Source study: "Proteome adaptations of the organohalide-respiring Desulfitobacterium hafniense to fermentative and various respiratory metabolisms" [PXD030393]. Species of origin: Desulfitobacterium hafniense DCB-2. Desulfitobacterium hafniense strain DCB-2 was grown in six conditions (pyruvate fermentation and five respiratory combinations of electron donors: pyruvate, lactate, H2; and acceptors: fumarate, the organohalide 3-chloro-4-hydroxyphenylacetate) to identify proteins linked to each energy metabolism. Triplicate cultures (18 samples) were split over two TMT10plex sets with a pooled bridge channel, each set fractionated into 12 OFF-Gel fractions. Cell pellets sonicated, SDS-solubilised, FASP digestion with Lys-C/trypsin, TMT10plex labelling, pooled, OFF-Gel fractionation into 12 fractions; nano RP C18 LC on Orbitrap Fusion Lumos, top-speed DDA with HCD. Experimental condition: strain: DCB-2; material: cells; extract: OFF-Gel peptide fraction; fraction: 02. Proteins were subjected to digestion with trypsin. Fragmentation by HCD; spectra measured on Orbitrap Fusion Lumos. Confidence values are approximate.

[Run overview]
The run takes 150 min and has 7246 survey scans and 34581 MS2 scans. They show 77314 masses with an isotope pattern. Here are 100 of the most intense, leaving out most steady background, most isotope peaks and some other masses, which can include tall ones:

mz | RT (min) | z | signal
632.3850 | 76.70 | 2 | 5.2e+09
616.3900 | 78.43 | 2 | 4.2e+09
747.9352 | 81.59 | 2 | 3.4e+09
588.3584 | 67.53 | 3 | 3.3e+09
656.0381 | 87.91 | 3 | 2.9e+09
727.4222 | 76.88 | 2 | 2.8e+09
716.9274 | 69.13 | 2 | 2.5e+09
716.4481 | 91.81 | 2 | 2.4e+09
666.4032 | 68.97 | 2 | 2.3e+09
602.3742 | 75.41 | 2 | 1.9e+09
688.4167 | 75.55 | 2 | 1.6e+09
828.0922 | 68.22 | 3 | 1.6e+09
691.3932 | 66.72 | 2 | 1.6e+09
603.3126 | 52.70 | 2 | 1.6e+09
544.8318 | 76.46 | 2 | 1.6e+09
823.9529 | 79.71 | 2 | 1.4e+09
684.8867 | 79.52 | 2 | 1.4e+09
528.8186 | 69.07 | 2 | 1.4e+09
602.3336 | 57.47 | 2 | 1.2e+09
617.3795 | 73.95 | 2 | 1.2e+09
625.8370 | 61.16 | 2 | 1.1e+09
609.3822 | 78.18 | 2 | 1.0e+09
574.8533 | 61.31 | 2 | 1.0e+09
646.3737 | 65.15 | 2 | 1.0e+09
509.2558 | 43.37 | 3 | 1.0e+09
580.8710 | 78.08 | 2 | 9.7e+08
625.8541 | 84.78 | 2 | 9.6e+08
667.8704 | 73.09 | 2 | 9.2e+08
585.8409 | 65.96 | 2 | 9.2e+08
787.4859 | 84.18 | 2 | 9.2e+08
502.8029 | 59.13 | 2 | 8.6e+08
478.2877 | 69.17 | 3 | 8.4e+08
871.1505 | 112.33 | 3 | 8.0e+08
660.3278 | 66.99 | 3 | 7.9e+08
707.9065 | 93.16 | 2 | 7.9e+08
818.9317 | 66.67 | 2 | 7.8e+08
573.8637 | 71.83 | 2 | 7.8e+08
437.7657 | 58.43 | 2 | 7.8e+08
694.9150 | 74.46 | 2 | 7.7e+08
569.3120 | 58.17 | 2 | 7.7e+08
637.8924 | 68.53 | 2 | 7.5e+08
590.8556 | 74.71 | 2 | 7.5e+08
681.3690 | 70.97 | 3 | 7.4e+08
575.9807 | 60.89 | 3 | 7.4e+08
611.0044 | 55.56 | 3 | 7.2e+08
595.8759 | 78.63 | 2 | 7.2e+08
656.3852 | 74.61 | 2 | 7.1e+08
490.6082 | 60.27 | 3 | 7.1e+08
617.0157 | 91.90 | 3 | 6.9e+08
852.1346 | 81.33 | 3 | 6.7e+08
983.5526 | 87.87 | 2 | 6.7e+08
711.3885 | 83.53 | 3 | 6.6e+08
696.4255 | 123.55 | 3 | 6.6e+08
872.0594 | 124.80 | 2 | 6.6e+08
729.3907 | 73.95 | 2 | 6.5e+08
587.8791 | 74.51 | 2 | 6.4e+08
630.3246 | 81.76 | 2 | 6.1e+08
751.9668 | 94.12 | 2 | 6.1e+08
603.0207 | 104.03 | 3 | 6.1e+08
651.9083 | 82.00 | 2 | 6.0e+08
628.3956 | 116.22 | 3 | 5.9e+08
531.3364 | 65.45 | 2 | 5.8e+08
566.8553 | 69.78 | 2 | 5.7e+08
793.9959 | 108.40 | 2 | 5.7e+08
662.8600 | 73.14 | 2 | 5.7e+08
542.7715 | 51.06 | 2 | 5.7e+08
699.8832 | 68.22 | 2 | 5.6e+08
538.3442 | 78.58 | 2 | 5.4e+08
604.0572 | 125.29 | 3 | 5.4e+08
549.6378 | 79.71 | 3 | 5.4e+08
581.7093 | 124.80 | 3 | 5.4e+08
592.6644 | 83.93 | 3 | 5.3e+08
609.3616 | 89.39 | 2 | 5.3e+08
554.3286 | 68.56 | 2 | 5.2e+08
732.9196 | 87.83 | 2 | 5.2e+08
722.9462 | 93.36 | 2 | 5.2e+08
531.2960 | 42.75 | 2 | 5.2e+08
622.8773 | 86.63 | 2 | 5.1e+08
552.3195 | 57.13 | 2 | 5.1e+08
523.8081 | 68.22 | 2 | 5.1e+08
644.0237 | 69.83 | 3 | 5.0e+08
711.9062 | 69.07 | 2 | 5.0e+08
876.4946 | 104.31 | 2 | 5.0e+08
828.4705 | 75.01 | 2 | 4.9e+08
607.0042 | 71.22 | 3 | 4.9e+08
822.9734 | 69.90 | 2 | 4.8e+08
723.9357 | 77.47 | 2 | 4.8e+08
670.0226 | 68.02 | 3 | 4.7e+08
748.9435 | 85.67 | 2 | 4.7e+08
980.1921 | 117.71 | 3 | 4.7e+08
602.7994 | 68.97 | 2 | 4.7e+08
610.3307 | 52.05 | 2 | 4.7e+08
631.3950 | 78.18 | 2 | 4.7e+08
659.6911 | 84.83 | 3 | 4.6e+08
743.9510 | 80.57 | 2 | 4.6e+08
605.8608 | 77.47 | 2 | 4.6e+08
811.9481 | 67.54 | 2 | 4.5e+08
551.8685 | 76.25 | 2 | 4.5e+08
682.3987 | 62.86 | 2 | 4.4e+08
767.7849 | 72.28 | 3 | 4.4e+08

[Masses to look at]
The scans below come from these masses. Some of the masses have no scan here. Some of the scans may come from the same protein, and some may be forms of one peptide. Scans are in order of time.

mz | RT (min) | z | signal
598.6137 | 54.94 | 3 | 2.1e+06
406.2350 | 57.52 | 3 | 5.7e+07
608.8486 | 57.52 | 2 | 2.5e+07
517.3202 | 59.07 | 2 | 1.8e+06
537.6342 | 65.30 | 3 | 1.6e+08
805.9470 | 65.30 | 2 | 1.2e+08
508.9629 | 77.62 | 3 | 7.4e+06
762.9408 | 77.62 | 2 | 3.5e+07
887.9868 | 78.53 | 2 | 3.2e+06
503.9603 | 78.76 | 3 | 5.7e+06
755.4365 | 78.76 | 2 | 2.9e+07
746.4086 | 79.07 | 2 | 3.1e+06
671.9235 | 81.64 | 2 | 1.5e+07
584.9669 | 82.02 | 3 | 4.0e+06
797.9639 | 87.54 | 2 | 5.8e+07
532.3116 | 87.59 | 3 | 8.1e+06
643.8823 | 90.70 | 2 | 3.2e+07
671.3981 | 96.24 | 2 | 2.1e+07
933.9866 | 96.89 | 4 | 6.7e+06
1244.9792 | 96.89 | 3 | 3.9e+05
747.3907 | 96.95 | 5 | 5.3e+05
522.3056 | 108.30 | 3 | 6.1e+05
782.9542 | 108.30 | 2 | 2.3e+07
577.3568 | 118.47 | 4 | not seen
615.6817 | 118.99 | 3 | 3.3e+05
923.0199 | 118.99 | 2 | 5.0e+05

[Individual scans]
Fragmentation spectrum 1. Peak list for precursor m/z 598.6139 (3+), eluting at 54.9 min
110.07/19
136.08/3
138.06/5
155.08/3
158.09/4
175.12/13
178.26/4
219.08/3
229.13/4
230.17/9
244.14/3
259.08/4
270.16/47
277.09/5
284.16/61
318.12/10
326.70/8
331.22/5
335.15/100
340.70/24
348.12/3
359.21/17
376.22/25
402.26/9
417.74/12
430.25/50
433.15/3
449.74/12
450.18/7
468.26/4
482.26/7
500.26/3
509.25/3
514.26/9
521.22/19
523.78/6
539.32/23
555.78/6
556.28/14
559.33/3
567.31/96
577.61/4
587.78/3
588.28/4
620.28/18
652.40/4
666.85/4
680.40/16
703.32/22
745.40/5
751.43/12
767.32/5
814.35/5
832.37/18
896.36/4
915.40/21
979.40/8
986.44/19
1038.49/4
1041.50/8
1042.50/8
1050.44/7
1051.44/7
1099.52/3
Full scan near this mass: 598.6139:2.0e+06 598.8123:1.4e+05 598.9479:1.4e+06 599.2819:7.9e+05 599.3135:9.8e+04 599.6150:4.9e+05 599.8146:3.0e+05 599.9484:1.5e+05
Annotated peaks:
| m/z | ion |
|---|---|
| 175.12 | y1 |
| 335.15 | y2 |
| 450.18 | y3 |
| 521.22 | y4 |
| 620.28 | y5 |
| 767.32 | y6 |
| 896.36 | y7 |
| 359.21 | b1 |
| 430.25 | b2 |
| 567.31 | b3 |
| 284.16 | b3^2 |
| 680.40 | b4 |
| 340.70 | b4^2 |
| 751.43 | b5 |
| 376.22 | b5^2 |
| 449.74 | b6^2 |
| 514.26 | b7^2 |
| 587.78 | b8^2 |
| 158.09 | y1-NH3 |
| 318.12 | y2-NH3 |
| 433.15 | y3-NH3 |
| 703.32 | y6-CH4SO |
| 832.37 | y7-CH4SO |
| 979.40 | y8-CH4SO |
| 1050.44 | y9-CH4SO |
| 331.22 | a1 |
| 402.26 | a2 |
| 539.32 | a3 |
| 652.40 | a4 |
| 219.08 | internal-AM(ox) |
| 259.08 | internal-M(ox)E-H2O |
| 277.09 | internal-M(ox)E |
| 348.12 | internal-AM(ox)E |
| 110.07 | immonium H |
| 230.17 | tag ion |
| 588.28 | b8^2 iso1 |
| 1051.44 | y9-CH4SO iso1 |
Best match: (tmt)-EAHLAM(ox)EM(ox)VADC(cam)R
Estimated confidence: almost certain, 99%
Alternative assignments: none found
Source protein: Arginase (Dhaf_0755, B8FW33)

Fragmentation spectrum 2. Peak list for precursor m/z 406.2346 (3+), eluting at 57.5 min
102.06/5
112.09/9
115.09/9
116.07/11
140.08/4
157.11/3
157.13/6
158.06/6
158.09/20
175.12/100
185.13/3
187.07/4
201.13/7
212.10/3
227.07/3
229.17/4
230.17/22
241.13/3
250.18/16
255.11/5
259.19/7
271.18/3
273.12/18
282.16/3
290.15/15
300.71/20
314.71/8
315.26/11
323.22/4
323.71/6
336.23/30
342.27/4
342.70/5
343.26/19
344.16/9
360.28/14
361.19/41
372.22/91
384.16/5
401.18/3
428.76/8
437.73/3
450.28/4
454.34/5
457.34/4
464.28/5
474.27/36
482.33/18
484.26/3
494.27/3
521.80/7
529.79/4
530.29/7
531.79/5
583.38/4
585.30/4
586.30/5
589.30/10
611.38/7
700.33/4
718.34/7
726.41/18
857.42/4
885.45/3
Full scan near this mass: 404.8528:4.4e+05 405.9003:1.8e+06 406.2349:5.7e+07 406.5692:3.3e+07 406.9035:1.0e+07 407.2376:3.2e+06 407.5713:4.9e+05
Annotated peaks:
| m/z | ion |
|---|---|
| 175.12 | y1 |
| 290.15 | y2 |
| 361.19 | y3 |
| 474.27 | y4 |
| 589.30 | y5 |
| 718.34 | y6 |
| 437.73 | y7^2 |
| 343.26 | b1 |
| 250.18 | b2^2 |
| 314.71 | b3^2 |
| 372.22 | b4^2 |
| 428.76 | b5^2 |
| 464.28 | b6^2 |
| 521.80 | b7^2 |
| 157.11 | y1-H2O |
| 158.09 | y1-NH3 |
| 273.12 | y2-NH3 |
| 344.16 | y3-NH3 |
| 700.33 | y6-H2O |
| 857.42 | y7-NH3 |
| 482.33 | b2-NH3 |
| 611.38 | b3-NH3 |
| 726.41 | b4-NH3 |
| 315.26 | a1 |
| 157.13 | internal-LA-CO |
| 185.13 | internal-LA |
| 187.07 | internal-AD |
| 401.18 | internal-RED |
| 102.06 | immonium E |
| 112.09 | immonium R-NH3 |
| 230.17 | tag ion |
Best match: (tmt)-IREDLADR
Estimated confidence: almost certain, 99%
Alternative assignments: none found
Source protein: Dak phosphatase (Dhaf_3837, B8FS65)

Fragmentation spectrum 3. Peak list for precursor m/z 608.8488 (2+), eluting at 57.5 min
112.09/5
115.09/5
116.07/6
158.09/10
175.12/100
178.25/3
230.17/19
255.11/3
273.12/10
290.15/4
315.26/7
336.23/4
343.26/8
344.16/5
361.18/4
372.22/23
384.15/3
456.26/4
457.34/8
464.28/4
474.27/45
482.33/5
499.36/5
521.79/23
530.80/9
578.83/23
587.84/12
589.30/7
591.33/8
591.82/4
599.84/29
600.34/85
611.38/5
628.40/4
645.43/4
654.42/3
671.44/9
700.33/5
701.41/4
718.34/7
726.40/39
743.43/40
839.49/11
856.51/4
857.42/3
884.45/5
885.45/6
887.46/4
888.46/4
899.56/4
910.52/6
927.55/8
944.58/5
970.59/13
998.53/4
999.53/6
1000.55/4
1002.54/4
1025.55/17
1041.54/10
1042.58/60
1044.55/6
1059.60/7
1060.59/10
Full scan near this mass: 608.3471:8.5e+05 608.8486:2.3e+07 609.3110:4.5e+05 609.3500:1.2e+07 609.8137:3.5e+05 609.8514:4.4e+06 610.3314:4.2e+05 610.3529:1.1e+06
The same neutral mass as scan 2, at another charge and at about the same time. The peaks in common include that scan's b6^2, b7^2, y1, y2, y3, y4, y5 and y6.
Annotated peaks:
| m/z | ion |
|---|---|
| 175.12 | y1 |
| 290.15 | y2 |
| 361.18 | y3 |
| 474.27 | y4 |
| 589.30 | y5 |
| 718.34 | y6 |
| 343.26 | b1 |
| 499.36 | b2 |
| 628.40 | b3 |
| 743.43 | b4 |
| 372.22 | b4^2 |
| 856.51 | b5 |
| 927.55 | b6 |
| 464.28 | b6^2 |
| 1042.58 | b7 |
| 521.79 | b7^2 |
| 158.09 | y1-NH3 |
| 273.12 | y2-NH3 |
| 344.16 | y3-NH3 |
| 456.26 | y4-H2O |
| 700.33 | y6-H2O |
| 857.42 | y7-NH3 |
| 482.33 | b2-NH3 |
| 611.38 | b3-NH3 |
| 726.40 | b4-NH3 |
| 839.49 | b5-NH3 |
| 910.52 | b6-NH3 |
| 1025.55 | b7-NH3 |
| 315.26 | a1 |
| 899.56 | a6 |
| 599.84 | parent-H2O^2 |
| 600.34 | parent-NH3^2 |
| 112.09 | immonium R-NH3 |
| 230.17 | tag ion |
Best match: (tmt)-IREDLADR
Estimated confidence: almost certain, 99%
Alternative assignments: none found
Source protein: Dak phosphatase (Dhaf_3837, B8FS65)

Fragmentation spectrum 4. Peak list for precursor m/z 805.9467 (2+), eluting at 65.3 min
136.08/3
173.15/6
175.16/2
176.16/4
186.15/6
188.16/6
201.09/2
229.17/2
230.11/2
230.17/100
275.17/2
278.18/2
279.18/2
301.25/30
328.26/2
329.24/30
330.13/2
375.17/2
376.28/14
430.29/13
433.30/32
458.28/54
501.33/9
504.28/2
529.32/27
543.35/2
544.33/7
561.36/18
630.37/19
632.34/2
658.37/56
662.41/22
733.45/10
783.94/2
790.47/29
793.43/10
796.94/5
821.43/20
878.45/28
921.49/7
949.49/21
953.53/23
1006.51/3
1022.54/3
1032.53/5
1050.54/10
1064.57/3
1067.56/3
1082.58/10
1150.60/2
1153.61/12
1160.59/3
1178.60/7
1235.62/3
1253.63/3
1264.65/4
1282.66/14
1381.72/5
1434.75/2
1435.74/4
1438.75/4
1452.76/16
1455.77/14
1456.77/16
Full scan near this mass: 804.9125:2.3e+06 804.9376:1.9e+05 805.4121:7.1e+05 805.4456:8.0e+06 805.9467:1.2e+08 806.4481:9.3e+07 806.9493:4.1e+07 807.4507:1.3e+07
Annotated peaks:
| m/z | ion |
|---|---|
| 376.28 | y1 |
| 433.30 | y2 |
| 561.36 | y3 |
| 662.41 | y4 |
| 733.45 | y5 |
| 790.47 | y6 |
| 953.53 | y7 |
| 1082.58 | y8 |
| 1153.61 | y9 |
| 1282.66 | y10 |
| 329.24 | b1 |
| 458.28 | b2 |
| 529.32 | b3 |
| 658.37 | b4 |
| 821.43 | b5 |
| 878.45 | b6 |
| 949.49 | b7 |
| 1050.54 | b8 |
| 1178.60 | b9 |
| 1235.62 | b10 |
| 543.35 | y3-H2O |
| 544.33 | y3-NH3 |
| 1064.57 | y8-H2O |
| 1264.65 | y10-H2O |
| 1032.53 | b8-H2O |
| 1160.59 | b9-H2O |
| 301.25 | a1 |
| 430.29 | a2 |
| 501.33 | a3 |
| 630.37 | a4 |
| 793.43 | a5 |
| 921.49 | a7 |
| 1022.54 | a8 |
| 1150.60 | a9 |
| 796.94 | parent-H2O^2 |
| 201.09 | internal-EA |
| 230.11 | internal-TQ |
| 330.13 | internal-EAE |
| 136.08 | immonium Y |
| 230.17 | tag ion |
Best match: (tmt)-VEAEYGATQGK(tmt)
Estimated confidence: almost certain, 99%
Alternative assignments: none found
Source protein: Rubrerythrin (Dhaf_4567, B8FWS0)

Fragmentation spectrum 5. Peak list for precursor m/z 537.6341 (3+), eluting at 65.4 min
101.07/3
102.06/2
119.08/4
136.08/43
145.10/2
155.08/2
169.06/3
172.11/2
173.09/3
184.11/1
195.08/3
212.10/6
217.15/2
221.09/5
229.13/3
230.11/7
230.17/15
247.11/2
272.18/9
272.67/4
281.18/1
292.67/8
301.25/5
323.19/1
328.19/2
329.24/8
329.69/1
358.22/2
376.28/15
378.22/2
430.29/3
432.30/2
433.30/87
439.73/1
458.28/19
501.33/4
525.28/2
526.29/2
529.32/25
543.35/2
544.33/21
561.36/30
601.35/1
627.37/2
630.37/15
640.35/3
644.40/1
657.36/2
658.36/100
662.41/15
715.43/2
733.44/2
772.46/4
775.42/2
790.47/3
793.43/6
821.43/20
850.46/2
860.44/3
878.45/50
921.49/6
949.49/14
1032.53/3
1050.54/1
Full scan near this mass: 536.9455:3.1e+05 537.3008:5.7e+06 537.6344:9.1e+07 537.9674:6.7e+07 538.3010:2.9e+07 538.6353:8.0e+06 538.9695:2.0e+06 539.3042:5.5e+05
The same neutral mass as scan 4, at another charge and at about the same time. Shared peaks include scan 4's b7, b8, y1, y2, y3, y4, y5 and y6.
Annotated peaks:
| m/z | ion |
|---|---|
| 376.28 | y1 |
| 433.30 | y2 |
| 217.15 | y2^2 |
| 561.36 | y3 |
| 281.18 | y3^2 |
| 662.41 | y4 |
| 733.44 | y5 |
| 790.47 | y6 |
| 329.24 | b1 |
| 458.28 | b2 |
| 529.32 | b3 |
| 658.36 | b4 |
| 821.43 | b5 |
| 878.45 | b6 |
| 949.49 | b7 |
| 1050.54 | b8 |
| 543.35 | y3-H2O |
| 544.33 | y3-NH3 |
| 272.67 | y3-NH3^2 |
| 644.40 | y4-H2O |
| 323.19 | y4-NH3^2 |
| 715.43 | y5-H2O |
| 358.22 | y5-H2O^2 |
| 772.46 | y6-H2O |
| 640.35 | b4-H2O |
| 860.44 | b6-H2O |
| 1032.53 | b8-H2O |
| 301.25 | a1 |
| 430.29 | a2 |
| 501.33 | a3 |
| 630.37 | a4 |
| 793.43 | a5 |
| 850.46 | a6 |
| 921.49 | a7 |
| 145.10 | internal-AT-CO |
| 155.08 | internal-AT-H2O |
| 173.09 | internal-AT |
| 212.10 | internal-TQ-H2O |
| 221.09 | internal-YG |
| 230.11 | internal-TQ |
| 101.07 | immonium Q |
| 102.06 | immonium E |
| 136.08 | immonium Y |
| 230.17 | tag ion |
Best match: (tmt)-VEAEYGATQGK(tmt)
Estimated confidence: almost certain, 99%
Alternative assignments: none found
Source protein: Rubrerythrin (Dhaf_4567, B8FWS0)

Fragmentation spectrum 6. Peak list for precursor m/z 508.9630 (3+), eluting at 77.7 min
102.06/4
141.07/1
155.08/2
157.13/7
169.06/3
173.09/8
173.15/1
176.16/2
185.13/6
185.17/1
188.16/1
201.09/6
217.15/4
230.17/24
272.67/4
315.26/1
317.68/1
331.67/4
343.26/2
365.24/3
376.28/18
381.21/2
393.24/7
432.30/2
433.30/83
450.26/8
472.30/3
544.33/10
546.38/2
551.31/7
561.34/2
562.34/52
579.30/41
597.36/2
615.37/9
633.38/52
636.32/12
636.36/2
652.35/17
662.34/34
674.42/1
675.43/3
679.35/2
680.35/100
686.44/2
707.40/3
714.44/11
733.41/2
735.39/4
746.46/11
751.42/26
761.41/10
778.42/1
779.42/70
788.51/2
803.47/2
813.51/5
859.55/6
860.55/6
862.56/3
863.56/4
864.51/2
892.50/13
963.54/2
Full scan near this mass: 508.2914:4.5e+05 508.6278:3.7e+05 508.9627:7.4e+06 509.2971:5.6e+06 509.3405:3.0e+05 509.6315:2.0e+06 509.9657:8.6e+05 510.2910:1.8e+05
Annotated peaks:
| m/z | ion |
|---|---|
| 376.28 | y1 |
| 433.30 | y2 |
| 217.15 | y2^2 |
| 562.34 | y3 |
| 633.38 | y4 |
| 746.46 | y5 |
| 393.24 | b1 |
| 450.26 | b2 |
| 579.30 | b3 |
| 680.35 | b4 |
| 779.42 | b5 |
| 892.50 | b6 |
| 963.54 | b7 |
| 544.33 | y3-H2O |
| 272.67 | y3-H2O^2 |
| 615.37 | y4-H2O |
| 662.34 | b4-H2O |
| 761.41 | b5-H2O |
| 365.24 | a1 |
| 551.31 | a3 |
| 652.35 | a4 |
| 751.42 | a5 |
| 864.51 | a6 |
| 157.13 | internal-LA-CO |
| 173.09 | internal-AE-CO |
| 185.13 | internal-LA |
| 201.09 | internal-AE |
| 102.06 | immonium E |
| 230.17 | tag ion |
Best match: (tmt)-YGETVLAEGK(tmt)
Estimated confidence: almost certain, 99%
Alternative assignments: none found
Source protein: Fatty acid biosynthesis transcriptional regulator (Dhaf_3822, B8FRS8)

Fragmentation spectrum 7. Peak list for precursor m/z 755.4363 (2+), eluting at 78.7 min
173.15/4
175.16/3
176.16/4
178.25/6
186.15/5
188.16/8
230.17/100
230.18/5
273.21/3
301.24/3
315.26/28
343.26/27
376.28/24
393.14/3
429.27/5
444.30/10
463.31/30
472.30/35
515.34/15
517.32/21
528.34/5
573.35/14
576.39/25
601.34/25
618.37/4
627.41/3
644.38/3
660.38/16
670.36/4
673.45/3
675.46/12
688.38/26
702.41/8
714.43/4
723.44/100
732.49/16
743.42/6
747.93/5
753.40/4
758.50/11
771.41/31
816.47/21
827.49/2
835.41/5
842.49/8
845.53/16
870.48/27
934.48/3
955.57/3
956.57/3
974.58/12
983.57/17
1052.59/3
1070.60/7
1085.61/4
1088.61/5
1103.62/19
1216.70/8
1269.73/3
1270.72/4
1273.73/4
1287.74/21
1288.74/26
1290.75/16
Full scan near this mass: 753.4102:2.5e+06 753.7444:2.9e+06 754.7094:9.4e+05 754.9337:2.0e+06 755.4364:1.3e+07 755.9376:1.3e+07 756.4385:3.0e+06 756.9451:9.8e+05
Annotated peaks:
| m/z | ion |
|---|---|
| 376.28 | y1 |
| 463.31 | y2 |
| 576.39 | y3 |
| 675.46 | y4 |
| 343.26 | b1 |
| 472.30 | b2 |
| 601.34 | b3 |
| 688.38 | b4 |
| 835.41 | b5 |
| 934.48 | b6 |
| 758.50 | y5-CH4SO |
| 845.53 | y6-CH4SO |
| 974.58 | y7-CH4SO |
| 1103.62 | y8-CH4SO |
| 670.36 | b4-H2O |
| 771.41 | b5-CH4SO |
| 870.48 | b6-CH4SO |
| 983.57 | b7-CH4SO |
| 1070.60 | b8-CH4SO |
| 315.26 | a1 |
| 444.30 | a2 |
| 573.35 | a3 |
| 660.38 | a4 |
| 723.44 | parent-CH4SO^2 |
| 230.17 | tag ion |
Best match: (tmt)-IEESM(ox)VLSK(tmt)
Estimated confidence: almost certain, 99%
Alternative assignments: none found
Source protein: Fatty acid biosynthesis transcriptional regulator (Dhaf_3822, B8FRS8)

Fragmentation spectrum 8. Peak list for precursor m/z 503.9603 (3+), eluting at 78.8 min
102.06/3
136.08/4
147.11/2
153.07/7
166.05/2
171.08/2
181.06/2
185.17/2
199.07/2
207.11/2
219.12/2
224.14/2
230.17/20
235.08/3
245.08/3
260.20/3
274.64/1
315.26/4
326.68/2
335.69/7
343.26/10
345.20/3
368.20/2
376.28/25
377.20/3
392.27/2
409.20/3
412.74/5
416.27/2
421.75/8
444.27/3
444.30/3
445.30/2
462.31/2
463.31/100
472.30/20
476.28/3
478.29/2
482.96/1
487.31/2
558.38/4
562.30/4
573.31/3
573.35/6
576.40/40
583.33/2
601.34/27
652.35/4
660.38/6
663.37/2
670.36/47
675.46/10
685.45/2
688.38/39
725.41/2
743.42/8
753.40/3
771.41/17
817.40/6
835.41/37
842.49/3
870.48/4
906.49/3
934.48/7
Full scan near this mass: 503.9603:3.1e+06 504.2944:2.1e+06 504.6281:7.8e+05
The same neutral mass as scan 7, in a different charge state and at about the same time. Recurring here: that scan's b3, b4, b5, b6, y1, y2, y3 and y4.
Annotated peaks:
| m/z | ion |
|---|---|
| 376.28 | y1 |
| 463.31 | y2 |
| 576.40 | y3 |
| 675.46 | y4 |
| 343.26 | b1 |
| 472.30 | b2 |
| 601.34 | b3 |
| 688.38 | b4 |
| 835.41 | b5 |
| 934.48 | b6 |
| 445.30 | y2-H2O |
| 558.38 | y3-H2O |
| 583.33 | b3-H2O |
| 670.36 | b4-H2O |
| 771.41 | b5-CH4SO |
| 817.40 | b5-H2O |
| 870.48 | b6-CH4SO |
| 315.26 | a1 |
| 444.30 | a2 |
| 573.35 | a3 |
| 660.38 | a4 |
| 906.49 | a6 |
| 235.08 | internal-SM(ox) |
| 102.06 | immonium E |
| 230.17 | tag ion |
Best match: (tmt)-IEESM(ox)VLSK(tmt)
Estimated confidence: almost certain, 99%
Alternative assignments: none found
Source protein: Fatty acid biosynthesis transcriptional regulator (Dhaf_3822, B8FRS8)

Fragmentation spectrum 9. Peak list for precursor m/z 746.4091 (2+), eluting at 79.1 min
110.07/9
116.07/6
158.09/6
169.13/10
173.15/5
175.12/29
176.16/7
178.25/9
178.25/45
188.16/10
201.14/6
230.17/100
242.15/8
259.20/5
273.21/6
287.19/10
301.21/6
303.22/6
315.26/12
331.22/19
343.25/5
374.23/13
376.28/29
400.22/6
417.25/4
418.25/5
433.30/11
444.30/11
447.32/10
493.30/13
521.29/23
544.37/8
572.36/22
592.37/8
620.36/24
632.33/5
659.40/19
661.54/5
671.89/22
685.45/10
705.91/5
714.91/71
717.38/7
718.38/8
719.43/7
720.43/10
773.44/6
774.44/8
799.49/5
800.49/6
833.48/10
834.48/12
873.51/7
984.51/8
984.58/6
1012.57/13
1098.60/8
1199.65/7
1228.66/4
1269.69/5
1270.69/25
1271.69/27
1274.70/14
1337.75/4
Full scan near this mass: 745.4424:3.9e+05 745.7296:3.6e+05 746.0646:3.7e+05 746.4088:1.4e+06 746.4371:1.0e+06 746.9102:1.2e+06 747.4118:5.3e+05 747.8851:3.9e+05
Annotated peaks:
| m/z | ion |
|---|---|
| 175.12 | y1 |
| 417.25 | y3 |
| 331.22 | b1 |
| 444.30 | b2 |
| 572.36 | b3 |
| 685.45 | b4 |
| 799.49 | b5 |
| 158.09 | y1-NH3 |
| 400.22 | y3-NH3 |
| 984.51 | y8-CH4SO |
| 303.22 | a1 |
| 544.37 | a3 |
| 230.17 | tag ion |
Best match: (tmt)-TLQLNM(ox)ELER
Estimated confidence: highly likely, 90%
Alternative assignments: none found
Source protein: Bacterioferritin (Dhaf_0056, B8FY20)
Another precursor seems to contribute: (tmt)-GSFVVNPEGK(tmt) [z=2] - b2 374.23, y1 376.28, y2 433.30, b3 521.29, b4 620.36, y4 659.40, b5 719.43, y5 773.44, b6 833.48

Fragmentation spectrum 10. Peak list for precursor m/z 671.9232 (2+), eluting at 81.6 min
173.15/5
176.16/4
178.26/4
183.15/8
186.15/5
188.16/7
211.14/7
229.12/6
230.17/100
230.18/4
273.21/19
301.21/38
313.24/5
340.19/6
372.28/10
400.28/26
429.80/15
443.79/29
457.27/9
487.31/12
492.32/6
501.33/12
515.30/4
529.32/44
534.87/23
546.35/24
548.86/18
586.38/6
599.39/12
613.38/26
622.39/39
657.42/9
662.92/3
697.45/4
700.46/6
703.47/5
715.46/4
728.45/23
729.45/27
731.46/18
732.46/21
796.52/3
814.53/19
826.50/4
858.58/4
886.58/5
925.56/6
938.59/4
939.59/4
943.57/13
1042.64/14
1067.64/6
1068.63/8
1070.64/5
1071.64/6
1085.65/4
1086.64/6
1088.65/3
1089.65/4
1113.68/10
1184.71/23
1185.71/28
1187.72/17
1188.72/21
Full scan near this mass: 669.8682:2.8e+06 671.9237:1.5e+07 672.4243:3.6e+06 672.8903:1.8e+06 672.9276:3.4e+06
Annotated peaks:
| m/z | ion |
|---|---|
| 457.27 | y4 |
| 814.53 | y5 |
| 943.57 | y6 |
| 1042.64 | y7 |
| 301.21 | b1 |
| 400.28 | b2 |
| 529.32 | b3 |
| 886.58 | b4 |
| 443.79 | b4^2 |
| 492.32 | b5^2 |
| 548.86 | b6^2 |
| 613.38 | b7^2 |
| 229.12 | y2-H2O |
| 796.52 | y5-H2O |
| 925.56 | y6-H2O |
| 273.21 | a1 |
| 372.28 | a2 |
| 501.33 | a3 |
| 858.58 | a4 |
| 662.92 | parent-H2O^2 |
| 340.19 | internal-PLE |
| 586.38 | internal-VEK(tmt) |
| 697.45 | internal-EK(tmt)PL |
| 230.17 | tag ion |
Best match: (tmt)-AVEK(tmt)PLEV
Estimated confidence: almost certain, 99%
Alternative assignments: none found
Source protein: Fatty acid biosynthesis transcriptional regulator (Dhaf_3822, B8FRS8)

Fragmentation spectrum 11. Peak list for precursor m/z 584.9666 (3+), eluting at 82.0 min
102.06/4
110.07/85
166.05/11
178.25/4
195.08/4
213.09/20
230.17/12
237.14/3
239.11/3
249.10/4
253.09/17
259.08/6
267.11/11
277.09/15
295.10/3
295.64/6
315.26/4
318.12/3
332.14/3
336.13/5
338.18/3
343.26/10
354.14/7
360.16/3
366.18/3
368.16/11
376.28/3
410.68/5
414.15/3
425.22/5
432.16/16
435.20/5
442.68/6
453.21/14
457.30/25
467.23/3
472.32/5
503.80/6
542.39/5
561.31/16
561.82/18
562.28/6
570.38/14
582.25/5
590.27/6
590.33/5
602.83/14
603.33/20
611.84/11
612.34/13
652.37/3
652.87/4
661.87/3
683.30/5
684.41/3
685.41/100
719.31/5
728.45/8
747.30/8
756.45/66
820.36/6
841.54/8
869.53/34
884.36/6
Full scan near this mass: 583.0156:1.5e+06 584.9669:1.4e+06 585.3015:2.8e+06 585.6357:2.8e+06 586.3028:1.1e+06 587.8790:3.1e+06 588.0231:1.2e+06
Annotated peaks:
| m/z | ion |
|---|---|
| 166.05 | y1 |
| 295.10 | y2 |
| 432.16 | y3 |
| 747.30 | y6 |
| 884.36 | y7 |
| 442.68 | y7^2 |
| 343.26 | b1 |
| 457.30 | b2 |
| 570.38 | b3 |
| 685.41 | b4 |
| 756.45 | b5 |
| 869.53 | b6 |
| 503.80 | b7^2 |
| 561.31 | b8^2 |
| 611.84 | b9^2 |
| 277.09 | y2-H2O |
| 368.16 | y3-CH4SO |
| 414.15 | y3-H2O |
| 467.23 | y4-CH4SO |
| 683.30 | y6-CH4SO |
| 820.36 | y7-CH4SO |
| 410.68 | y7-CH4SO^2 |
| 602.83 | b9-H2O^2 |
| 652.37 | b10-H2O^2 |
| 315.26 | a1 |
| 542.39 | a3 |
| 728.45 | a5 |
| 841.54 | a6 |
| 237.14 | internal-VH |
| 239.11 | internal-HE-CO |
| 249.10 | internal-HE-H2O |
| 253.09 | internal-HD |
| 267.11 | internal-HE |
| 336.13 | internal-HDT-H2O |
| 338.18 | internal-TVH |
| 354.14 | internal-HDT |
| 366.18 | internal-IHD |
| 453.21 | internal-HDTV |
| 102.06 | immonium E |
| 110.07 | immonium H |
| 230.17 | tag ion |
| 561.82 | b8^2 iso1 |
| 603.33 | b9-H2O^2 iso1 |
| 612.34 | b9^2 iso1 |
| 652.87 | b10-H2O^2 iso1 |
Best match: (tmt)-LNLDAIHDTVHEM(ox)
Estimated confidence: almost certain, 99%
Alternative assignments: none found
Source protein: Rubrerythrin (Dhaf_4567, B8FWS0)

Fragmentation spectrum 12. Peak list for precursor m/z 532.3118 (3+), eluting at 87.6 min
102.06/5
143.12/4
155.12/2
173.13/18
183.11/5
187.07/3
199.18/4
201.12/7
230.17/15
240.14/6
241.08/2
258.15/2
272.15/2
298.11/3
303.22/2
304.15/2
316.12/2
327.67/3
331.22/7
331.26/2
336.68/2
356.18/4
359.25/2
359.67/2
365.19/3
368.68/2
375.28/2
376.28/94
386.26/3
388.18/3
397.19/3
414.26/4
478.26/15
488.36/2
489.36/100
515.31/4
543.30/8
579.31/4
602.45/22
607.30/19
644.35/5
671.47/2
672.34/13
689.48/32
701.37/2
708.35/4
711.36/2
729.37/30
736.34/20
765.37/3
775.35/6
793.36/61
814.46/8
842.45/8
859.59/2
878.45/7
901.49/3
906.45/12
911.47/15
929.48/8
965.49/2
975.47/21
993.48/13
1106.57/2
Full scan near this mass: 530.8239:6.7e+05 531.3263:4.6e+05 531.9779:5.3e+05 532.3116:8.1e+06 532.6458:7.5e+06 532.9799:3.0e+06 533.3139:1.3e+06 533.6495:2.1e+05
Annotated peaks:
| m/z | ion |
|---|---|
| 376.28 | y1 |
| 489.36 | y2 |
| 602.45 | y3 |
| 689.48 | y4 |
| 859.59 | y6 |
| 331.22 | b1 |
| 478.26 | b2 |
| 607.30 | b3 |
| 736.34 | b4 |
| 793.36 | b5 |
| 906.45 | b6 |
| 993.48 | b7 |
| 1106.57 | b8 |
| 359.25 | y1-NH3 |
| 671.47 | y4-H2O |
| 414.26 | b2-CH4SO |
| 543.30 | b3-CH4SO |
| 672.34 | b4-CH4SO |
| 729.37 | b5-CH4SO |
| 775.35 | b5-H2O |
| 842.45 | b6-CH4SO |
| 929.48 | b7-CH4SO |
| 975.47 | b7-H2O |
| 303.22 | a1 |
| 579.31 | a3 |
| 708.35 | a4 |
| 765.37 | a5 |
| 878.45 | a6 |
| 965.49 | a7 |
| 173.13 | internal-LS-CO |
| 183.11 | internal-LS-H2O |
| 187.07 | internal-EG |
| 201.12 | internal-LS |
| 240.14 | internal-GLS-H2O |
| 258.15 | internal-GLS |
| 298.11 | internal-EEG-H2O |
| 316.12 | internal-EEG |
| 102.06 | immonium E |
| 230.17 | tag ion |
Best match: (tmt)-TM(ox)EEGLSLIK(tmt)
Estimated confidence: almost certain, 99%
Alternative assignments: none found
Source protein: Dak phosphatase (Dhaf_3837, B8FS65)

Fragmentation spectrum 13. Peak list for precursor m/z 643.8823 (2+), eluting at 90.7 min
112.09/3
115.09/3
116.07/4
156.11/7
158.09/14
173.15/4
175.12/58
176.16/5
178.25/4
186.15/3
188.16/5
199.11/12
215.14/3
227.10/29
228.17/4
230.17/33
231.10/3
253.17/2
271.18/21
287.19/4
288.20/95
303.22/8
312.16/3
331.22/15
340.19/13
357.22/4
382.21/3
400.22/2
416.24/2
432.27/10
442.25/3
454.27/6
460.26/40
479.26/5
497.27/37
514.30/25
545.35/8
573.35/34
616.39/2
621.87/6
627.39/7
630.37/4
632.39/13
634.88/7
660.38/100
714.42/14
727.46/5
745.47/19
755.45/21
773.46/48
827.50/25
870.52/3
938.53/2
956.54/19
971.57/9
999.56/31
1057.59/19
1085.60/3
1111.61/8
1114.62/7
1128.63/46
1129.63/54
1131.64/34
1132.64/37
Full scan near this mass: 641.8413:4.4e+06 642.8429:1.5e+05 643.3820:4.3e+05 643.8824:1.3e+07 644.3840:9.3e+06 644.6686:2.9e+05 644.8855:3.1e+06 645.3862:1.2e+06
Annotated peaks:
| m/z | ion |
|---|---|
| 175.12 | y1 |
| 288.20 | y2 |
| 514.30 | y4 |
| 627.39 | y5 |
| 714.42 | y6 |
| 827.50 | y7 |
| 956.54 | y8 |
| 331.22 | b1 |
| 460.26 | b2 |
| 573.35 | b3 |
| 660.38 | b4 |
| 773.46 | b5 |
| 870.52 | b6 |
| 999.56 | b7 |
| 158.09 | y1-NH3 |
| 271.18 | y2-NH3 |
| 400.22 | y3-NH3 |
| 497.27 | y4-NH3 |
| 938.53 | y8-H2O |
| 442.25 | b2-H2O |
| 755.45 | b5-H2O |
| 303.22 | a1 |
| 432.27 | a2 |
| 545.35 | a3 |
| 632.39 | a4 |
| 745.47 | a5 |
| 971.57 | a7 |
| 634.88 | parent-H2O^2 |
| 199.11 | internal-PE-CO |
| 227.10 | internal-PE |
| 340.19 | internal-IPE |
| 112.09 | immonium R-NH3 |
| 230.17 | tag ion |
Best match: (tmt)-TELSIPELR
Estimated confidence: almost certain, 99%
Alternative assignments: none found
Source protein: Fatty acid biosynthesis transcriptional regulator (Dhaf_3822, B8FRS8)

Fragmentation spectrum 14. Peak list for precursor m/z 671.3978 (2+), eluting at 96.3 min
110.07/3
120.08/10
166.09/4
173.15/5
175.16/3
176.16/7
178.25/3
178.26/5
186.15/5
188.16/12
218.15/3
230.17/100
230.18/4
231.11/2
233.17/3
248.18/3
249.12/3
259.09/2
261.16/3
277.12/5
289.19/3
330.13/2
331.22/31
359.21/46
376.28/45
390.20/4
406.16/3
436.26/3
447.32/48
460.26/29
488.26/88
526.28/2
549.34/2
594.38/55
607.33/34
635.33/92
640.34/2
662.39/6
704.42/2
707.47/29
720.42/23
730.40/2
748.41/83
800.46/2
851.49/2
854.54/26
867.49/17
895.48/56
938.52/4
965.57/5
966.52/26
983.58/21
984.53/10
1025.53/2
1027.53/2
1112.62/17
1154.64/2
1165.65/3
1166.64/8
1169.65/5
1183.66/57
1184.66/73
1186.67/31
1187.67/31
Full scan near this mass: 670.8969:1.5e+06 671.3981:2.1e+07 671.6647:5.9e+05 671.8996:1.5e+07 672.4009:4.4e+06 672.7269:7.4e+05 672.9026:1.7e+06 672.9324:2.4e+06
Annotated peaks:
| m/z | ion |
|---|---|
| 376.28 | y1 |
| 447.32 | y2 |
| 594.38 | y3 |
| 707.47 | y4 |
| 854.54 | y5 |
| 983.58 | y6 |
| 359.21 | b1 |
| 488.26 | b2 |
| 635.33 | b3 |
| 748.41 | b4 |
| 895.48 | b5 |
| 966.52 | b6 |
| 965.57 | y6-H2O |
| 730.40 | b4-H2O |
| 331.22 | a1 |
| 460.26 | a2 |
| 607.33 | a3 |
| 720.42 | a4 |
| 867.49 | a5 |
| 938.52 | a6 |
| 662.39 | parent-H2O^2 |
| 233.17 | internal-FL-CO |
| 249.12 | internal-EF-CO |
| 261.16 | internal-FL |
| 277.12 | internal-EF |
| 390.20 | internal-EFL |
| 120.08 | immonium F |
| 230.17 | tag ion |
Best match: (tmt)-EEFLFAK(tmt)
Estimated confidence: almost certain, 99%
Alternative assignments: none found
Source protein: Agmatinase (Dhaf_0178, B8FZG3)

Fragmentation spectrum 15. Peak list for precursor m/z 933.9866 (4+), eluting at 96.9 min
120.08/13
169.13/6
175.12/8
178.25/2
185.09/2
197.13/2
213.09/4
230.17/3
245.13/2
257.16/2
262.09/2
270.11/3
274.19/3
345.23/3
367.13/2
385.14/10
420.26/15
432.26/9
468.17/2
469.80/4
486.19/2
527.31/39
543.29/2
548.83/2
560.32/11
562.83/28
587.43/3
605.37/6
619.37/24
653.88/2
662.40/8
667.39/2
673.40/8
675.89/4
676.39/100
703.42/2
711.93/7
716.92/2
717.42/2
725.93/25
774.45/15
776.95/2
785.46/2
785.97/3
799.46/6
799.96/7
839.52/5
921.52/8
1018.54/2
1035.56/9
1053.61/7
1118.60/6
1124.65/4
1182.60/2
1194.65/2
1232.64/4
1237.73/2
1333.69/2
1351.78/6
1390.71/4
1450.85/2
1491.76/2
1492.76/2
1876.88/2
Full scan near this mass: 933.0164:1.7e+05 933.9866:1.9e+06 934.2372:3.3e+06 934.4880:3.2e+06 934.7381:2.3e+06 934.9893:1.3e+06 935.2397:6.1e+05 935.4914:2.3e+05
Annotated peaks:
| m/z | ion |
|---|---|
| 175.12 | y1 |
| 274.19 | y2 |
| 345.23 | y3 |
| 432.26 | y4 |
| 560.32 | y5 |
| 673.40 | y6 |
| 774.45 | y7 |
| 921.52 | y8 |
| 1035.56 | y9 |
| 1182.60 | y10 |
| 587.43 | b1 |
| 839.52 | b3 |
| 420.26 | b3^2 |
| 469.80 | b4^2 |
| 1053.61 | b5 |
| 527.31 | b5^2 |
| 1124.65 | b6 |
| 562.83 | b6^2 |
| 1237.73 | b7 |
| 619.37 | b7^2 |
| 1351.78 | b8 |
| 676.39 | b8^2 |
| 1450.85 | b9 |
| 725.93 | b9^2 |
| 799.46 | b10^2 |
| 257.16 | y2-NH3 |
| 543.29 | y5-NH3 |
| 1018.54 | y9-NH3 |
| 1118.60 | y10-CH4SO |
| 1232.64 | y11-CH4SO |
| 1333.69 | y12-CH4SO |
| 1390.71 | y13-CH4SO |
| 1491.76 | y14-CH4SO |
| 667.39 | b8-H2O^2 |
| 716.92 | b9-H2O^2 |
| 717.42 | b9-NH3^2 |
| 169.13 | internal-PV-CO |
| 185.09 | internal-PD-CO |
| 197.13 | internal-PV |
| 213.09 | internal-PD |
| 245.13 | internal-FP |
| 262.09 | internal-NM(ox) |
| 270.11 | internal-PDG |
| 385.14 | internal-PDGD |
| 486.19 | internal-PDGDT |
| 120.08 | immonium F |
| 230.17 | tag ion |
| 799.96 | b10^2 iso1 |
| 1492.76 | y14-CH4SO iso1 |
Best match: (tmt)-K(tmt)HDVDALNVFPVPDGDTGTNM(ox)NFTIQSAVR
Estimated confidence: almost certain, 99%
Alternative assignments: none found
Source protein: Dak phosphatase (Dhaf_3837, B8FS65)

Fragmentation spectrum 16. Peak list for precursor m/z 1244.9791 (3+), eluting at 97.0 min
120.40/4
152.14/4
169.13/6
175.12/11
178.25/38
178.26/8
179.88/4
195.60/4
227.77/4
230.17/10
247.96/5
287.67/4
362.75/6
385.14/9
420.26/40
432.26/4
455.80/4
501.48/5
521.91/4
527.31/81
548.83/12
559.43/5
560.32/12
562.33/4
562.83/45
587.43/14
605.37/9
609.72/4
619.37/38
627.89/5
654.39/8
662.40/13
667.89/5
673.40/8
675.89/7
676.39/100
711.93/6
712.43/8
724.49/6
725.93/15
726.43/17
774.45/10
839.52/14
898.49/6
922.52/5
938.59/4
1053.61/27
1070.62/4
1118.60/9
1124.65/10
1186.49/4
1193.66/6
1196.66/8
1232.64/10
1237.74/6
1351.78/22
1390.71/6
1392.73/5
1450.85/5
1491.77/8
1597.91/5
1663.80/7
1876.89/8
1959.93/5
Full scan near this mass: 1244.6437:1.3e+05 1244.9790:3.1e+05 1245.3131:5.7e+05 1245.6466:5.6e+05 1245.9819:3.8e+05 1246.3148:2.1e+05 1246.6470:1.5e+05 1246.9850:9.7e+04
Same neutral mass as scan 15, at another charge and at about the same time. The peaks in common include that scan's b8^2, b9, b9^2, y1, y4, y5, y6 and y7.
Annotated peaks:
| m/z | ion |
|---|---|
| 175.12 | y1 |
| 432.26 | y4 |
| 560.32 | y5 |
| 673.40 | y6 |
| 774.45 | y7 |
| 587.43 | b1 |
| 724.49 | b2 |
| 362.75 | b2^2 |
| 839.52 | b3 |
| 420.26 | b3^2 |
| 938.59 | b4 |
| 1053.61 | b5 |
| 527.31 | b5^2 |
| 1124.65 | b6 |
| 562.83 | b6^2 |
| 1237.74 | b7 |
| 619.37 | b7^2 |
| 1351.78 | b8 |
| 676.39 | b8^2 |
| 1450.85 | b9 |
| 725.93 | b9^2 |
| 1597.91 | b10 |
| 1118.60 | y10-CH4SO |
| 1232.64 | y11-CH4SO |
| 1390.71 | y13-CH4SO |
| 1491.77 | y14-CH4SO |
| 1663.80 | y16-CH4SO |
| 559.43 | a1 |
| 385.14 | internal-PDGD |
| 230.17 | tag ion |
| 726.43 | b9^2 iso1 |
Best match: (tmt)-K(tmt)HDVDALNVFPVPDGDTGTNM(ox)NFTIQSAVR
Estimated confidence: almost certain, 99%
Alternative assignments: none found
Source protein: Dak phosphatase (Dhaf_3837, B8FS65)

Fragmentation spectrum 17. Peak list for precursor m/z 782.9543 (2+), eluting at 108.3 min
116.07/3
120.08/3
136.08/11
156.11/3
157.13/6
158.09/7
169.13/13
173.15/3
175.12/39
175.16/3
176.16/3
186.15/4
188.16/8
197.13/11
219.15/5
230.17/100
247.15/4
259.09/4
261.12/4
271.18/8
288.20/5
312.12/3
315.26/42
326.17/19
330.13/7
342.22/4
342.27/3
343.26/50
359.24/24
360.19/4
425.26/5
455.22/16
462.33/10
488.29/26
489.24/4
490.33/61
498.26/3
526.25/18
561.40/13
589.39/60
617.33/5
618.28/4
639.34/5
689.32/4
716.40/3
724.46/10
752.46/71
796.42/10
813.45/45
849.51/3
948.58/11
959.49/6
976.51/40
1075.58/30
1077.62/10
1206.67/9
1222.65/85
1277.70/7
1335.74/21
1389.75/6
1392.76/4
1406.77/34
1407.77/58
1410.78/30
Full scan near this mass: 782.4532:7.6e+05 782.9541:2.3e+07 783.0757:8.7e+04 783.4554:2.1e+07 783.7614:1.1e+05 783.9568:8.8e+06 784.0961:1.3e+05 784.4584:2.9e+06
Annotated peaks:
| m/z | ion |
|---|---|
| 175.12 | y1 |
| 288.20 | y2 |
| 359.24 | y3 |
| 488.29 | y4 |
| 617.33 | y5 |
| 716.40 | y6 |
| 813.45 | y7 |
| 976.51 | y8 |
| 1075.58 | y9 |
| 1222.65 | y10 |
| 343.26 | b1 |
| 490.33 | b2 |
| 589.39 | b3 |
| 752.46 | b4 |
| 849.51 | b5 |
| 948.58 | b6 |
| 1077.62 | b7 |
| 1206.67 | b8 |
| 1277.70 | b9 |
| 158.09 | y1-NH3 |
| 271.18 | y2-NH3 |
| 342.22 | y3-NH3 |
| 796.42 | y7-NH3 |
| 959.49 | y8-NH3 |
| 315.26 | a1 |
| 462.33 | a2 |
| 561.40 | a3 |
| 724.46 | a4 |
| 169.13 | internal-PV-CO |
| 197.13 | internal-PV |
| 219.15 | internal-FV-CO |
| 247.15 | internal-FV |
| 259.09 | internal-EE |
| 261.12 | internal-YP |
| 312.12 | internal-EEA-H2O |
| 326.17 | internal-PVE |
| 330.13 | internal-EEA |
| 360.19 | internal-VYP |
| 455.22 | internal-PVEE |
| 489.24 | internal-YPVE |
| 526.25 | internal-PVEEA |
| 639.34 | internal-PVEEAI |
| 120.08 | immonium F |
| 136.08 | immonium Y |
| 230.17 | tag ion |
Best match: (tmt)-IFVYPVEEAIR
Estimated confidence: almost certain, 99%
Alternative assignments: none found
Source protein: Nitrogen regulatory protein P-II (Dhaf_1065, B8FZQ1)

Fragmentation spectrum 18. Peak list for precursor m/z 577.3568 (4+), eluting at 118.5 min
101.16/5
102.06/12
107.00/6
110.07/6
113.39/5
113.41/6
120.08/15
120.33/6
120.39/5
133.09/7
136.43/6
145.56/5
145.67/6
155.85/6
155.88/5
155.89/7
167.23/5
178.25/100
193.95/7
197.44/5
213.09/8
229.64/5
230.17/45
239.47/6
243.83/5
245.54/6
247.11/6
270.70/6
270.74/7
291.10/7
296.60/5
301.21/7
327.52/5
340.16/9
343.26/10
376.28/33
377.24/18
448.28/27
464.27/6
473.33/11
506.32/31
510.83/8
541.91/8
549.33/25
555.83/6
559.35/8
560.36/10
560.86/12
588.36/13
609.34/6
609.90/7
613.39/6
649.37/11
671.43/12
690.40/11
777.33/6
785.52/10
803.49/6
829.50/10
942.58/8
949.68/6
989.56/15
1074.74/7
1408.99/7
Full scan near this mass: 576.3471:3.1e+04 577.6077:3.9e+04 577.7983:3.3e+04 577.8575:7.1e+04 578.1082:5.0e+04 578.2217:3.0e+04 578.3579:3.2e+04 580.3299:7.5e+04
Annotated peaks:
| m/z | ion |
|---|---|
| 376.28 | y1 |
| 510.83 | y5^2 |
| 560.36 | y6^2 |
| 609.90 | y7^2 |
| 377.24 | b1 |
| 448.28 | b2 |
| 690.40 | b4 |
| 803.49 | b5 |
| 989.56 | b7 |
| 549.33 | a3 |
| 102.06 | immonium E |
| 120.08 | immonium F |
| 230.17 | tag ion |
| 560.86 | y6^2 iso1 |
Best match: (tmt)-FAELLGEVVVADTK(tmt)K(tmt)
Estimated confidence: almost certain, 99%
Alternative assignments: none found
Source protein: Rubrerythrin (Dhaf_4567, B8FWS0)

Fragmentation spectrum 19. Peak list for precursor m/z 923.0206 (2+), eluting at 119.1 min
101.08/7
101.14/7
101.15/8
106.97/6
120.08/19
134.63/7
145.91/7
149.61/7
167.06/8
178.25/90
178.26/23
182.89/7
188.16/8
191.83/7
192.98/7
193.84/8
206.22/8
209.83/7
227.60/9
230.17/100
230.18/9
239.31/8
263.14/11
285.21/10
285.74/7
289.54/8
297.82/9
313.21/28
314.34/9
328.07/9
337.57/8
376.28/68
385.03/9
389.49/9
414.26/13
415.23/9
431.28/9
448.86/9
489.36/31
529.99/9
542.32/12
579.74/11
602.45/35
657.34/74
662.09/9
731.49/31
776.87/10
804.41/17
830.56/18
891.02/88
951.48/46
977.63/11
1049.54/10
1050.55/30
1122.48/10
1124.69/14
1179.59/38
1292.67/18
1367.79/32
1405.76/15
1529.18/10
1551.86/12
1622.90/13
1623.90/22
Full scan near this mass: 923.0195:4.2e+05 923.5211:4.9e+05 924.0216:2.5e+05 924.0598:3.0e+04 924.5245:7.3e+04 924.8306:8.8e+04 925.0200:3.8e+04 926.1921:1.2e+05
Annotated peaks:
| m/z | ion |
|---|---|
| 376.28 | y1 |
| 489.36 | y2 |
| 602.45 | y3 |
| 731.49 | y4 |
| 830.56 | y5 |
| 977.63 | y6 |
| 1124.69 | y7 |
| 1367.79 | y9 |
| 414.26 | b2-CH4SO |
| 542.32 | b3-CH4SO |
| 657.34 | b4-CH4SO |
| 804.41 | b5-CH4SO |
| 951.48 | b6-CH4SO |
| 1050.55 | b7-CH4SO |
| 1179.59 | b8-CH4SO |
| 1292.67 | b9-CH4SO |
| 1405.76 | b10-CH4SO |
| 891.02 | parent-CH4SO^2 |
| 120.08 | immonium F |
| 230.17 | tag ion |
Best match: (tmt)-M(ox)TQDFFVELLK(tmt)
Estimated confidence: almost certain, 99%
Alternative assignments: none found
Source protein: Pentapeptide repeat protein (Dhaf_4656, B8FXQ2)

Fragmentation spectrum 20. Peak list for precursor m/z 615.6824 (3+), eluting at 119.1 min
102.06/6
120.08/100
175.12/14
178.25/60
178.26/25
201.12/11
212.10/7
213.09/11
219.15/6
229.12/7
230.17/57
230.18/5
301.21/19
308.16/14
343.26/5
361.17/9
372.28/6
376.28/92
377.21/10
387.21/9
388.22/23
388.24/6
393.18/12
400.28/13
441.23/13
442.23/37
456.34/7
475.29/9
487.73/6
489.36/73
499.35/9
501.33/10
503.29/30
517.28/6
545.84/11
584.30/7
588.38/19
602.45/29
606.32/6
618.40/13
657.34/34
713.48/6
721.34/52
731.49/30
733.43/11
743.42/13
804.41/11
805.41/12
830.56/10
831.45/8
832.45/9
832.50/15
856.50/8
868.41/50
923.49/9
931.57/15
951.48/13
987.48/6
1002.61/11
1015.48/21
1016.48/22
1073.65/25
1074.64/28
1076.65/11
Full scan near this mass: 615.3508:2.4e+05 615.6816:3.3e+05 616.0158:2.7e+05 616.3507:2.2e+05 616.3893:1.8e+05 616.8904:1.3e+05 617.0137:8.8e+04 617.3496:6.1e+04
The same neutral mass as scan 19, in a different charge state and at about the same time. The peaks in common include that scan's y1, y2, y3, y4 and y5.
Annotated peaks:
| m/z | ion |
|---|---|
| 376.28 | y1 |
| 489.36 | y2 |
| 602.45 | y3 |
| 731.49 | y4 |
| 830.56 | y5 |
| 377.21 | b1 |
| 606.32 | b3 |
| 721.34 | b4 |
| 868.41 | b5 |
| 1015.48 | b6 |
| 713.48 | y4-H2O |
| 657.34 | b4-CH4SO |
| 804.41 | b5-CH4SO |
| 951.48 | b6-CH4SO |
| 987.48 | a6 |
| 102.06 | immonium E |
| 120.08 | immonium F |
| 230.17 | tag ion |
| 1016.48 | b6 iso1 |
Best match: (tmt)-M(ox)TQDFFVELLK(tmt)
Estimated confidence: almost certain, 99%
Alternative assignments: none found
Source protein: Pentapeptide repeat protein (Dhaf_4656, B8FXQ2)

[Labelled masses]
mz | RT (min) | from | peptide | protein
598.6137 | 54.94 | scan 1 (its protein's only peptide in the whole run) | (tmt)-EAHLAM(ox)EM(ox)VADC(cam)R | Arginase (B8FW33) (rests on one peptide)
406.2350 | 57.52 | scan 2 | (tmt)-IREDLADR | Dak phosphatase (B8FS65)
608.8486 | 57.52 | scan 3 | (tmt)-IREDLADR | Dak phosphatase (B8FS65)
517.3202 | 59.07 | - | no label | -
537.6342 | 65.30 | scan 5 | (tmt)-VEAEYGATQGK(tmt) | Rubrerythrin (B8FWS0)
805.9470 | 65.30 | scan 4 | (tmt)-VEAEYGATQGK(tmt) | Rubrerythrin (B8FWS0)
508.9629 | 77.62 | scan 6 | (tmt)-YGETVLAEGK(tmt) | Fatty acid biosynthesis transcriptional regulator (B8FRS8)
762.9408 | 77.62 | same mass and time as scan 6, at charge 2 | (tmt)-YGETVLAEGK(tmt) | Fatty acid biosynthesis transcriptional regulator (B8FRS8)
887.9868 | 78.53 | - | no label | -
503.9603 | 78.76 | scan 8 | (tmt)-IEESM(ox)VLSK(tmt) | Fatty acid biosynthesis transcriptional regulator (B8FRS8)
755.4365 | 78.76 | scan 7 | (tmt)-IEESM(ox)VLSK(tmt) | Fatty acid biosynthesis transcriptional regulator (B8FRS8)
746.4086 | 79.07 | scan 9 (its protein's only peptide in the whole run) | (tmt)-TLQLNM(ox)ELER | Bacterioferritin (B8FY20) (rests on one peptide)
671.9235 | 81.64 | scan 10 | (tmt)-AVEK(tmt)PLEV | Fatty acid biosynthesis transcriptional regulator (B8FRS8)
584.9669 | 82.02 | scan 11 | (tmt)-LNLDAIHDTVHEM(ox) | Rubrerythrin (B8FWS0)
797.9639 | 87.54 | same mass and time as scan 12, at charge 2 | (tmt)-TM(ox)EEGLSLIK(tmt) | Dak phosphatase (B8FS65)
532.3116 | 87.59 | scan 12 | (tmt)-TM(ox)EEGLSLIK(tmt) | Dak phosphatase (B8FS65)
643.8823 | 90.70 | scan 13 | (tmt)-TELSIPELR | Fatty acid biosynthesis transcriptional regulator (B8FRS8)
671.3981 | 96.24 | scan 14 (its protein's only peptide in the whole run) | (tmt)-EEFLFAK(tmt) | Agmatinase (B8FZG3) (rests on one peptide)
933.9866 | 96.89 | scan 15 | (tmt)-K(tmt)HDVDALNVFPVPDGDTGTNM(ox)NFTIQSAVR | Dak phosphatase (B8FS65)
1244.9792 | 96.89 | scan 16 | (tmt)-K(tmt)HDVDALNVFPVPDGDTGTNM(ox)NFTIQSAVR | Dak phosphatase (B8FS65)
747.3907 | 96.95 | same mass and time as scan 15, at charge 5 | (tmt)-K(tmt)HDVDALNVFPVPDGDTGTNM(ox)NFTIQSAVR | Dak phosphatase (B8FS65)
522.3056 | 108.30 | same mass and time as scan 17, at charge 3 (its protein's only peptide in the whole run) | (tmt)-IFVYPVEEAIR | Nitrogen regulatory protein P-II (B8FZQ1) (rests on one peptide)
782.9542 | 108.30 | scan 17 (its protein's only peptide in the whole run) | (tmt)-IFVYPVEEAIR | Nitrogen regulatory protein P-II (B8FZQ1) (rests on one peptide)
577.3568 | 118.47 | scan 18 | (tmt)-FAELLGEVVVADTK(tmt)K(tmt) | Rubrerythrin (B8FWS0)
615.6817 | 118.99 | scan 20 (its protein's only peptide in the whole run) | (tmt)-M(ox)TQDFFVELLK(tmt) | Pentapeptide repeat protein (B8FXQ2) (rests on one peptide)
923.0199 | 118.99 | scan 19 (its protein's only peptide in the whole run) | (tmt)-M(ox)TQDFFVELLK(tmt) | Pentapeptide repeat protein (B8FXQ2) (rests on one peptide)

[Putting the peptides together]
- Scans 2, 3, 12, 15 and 16: 3 peptides of Dak phosphatase (Dhaf_3837, B8FS65). These scans cover residues 29-58, 256-263 and 448-457 of its 560 residues.
- Scans 4, 5, 11 and 18: 3 peptides of Rubrerythrin (Dhaf_4567, B8FWS0). These scans cover residues 109-123, 129-139 and 149-161 of its 181 residues.
- Scans 6, 7, 8, 10 and 13: 4 peptides of Fatty acid biosynthesis transcriptional regulator (Dhaf_3822, B8FRS8). These scans cover residues 44-52, 93-101, 142-151 and 182-189 of its 189 residues.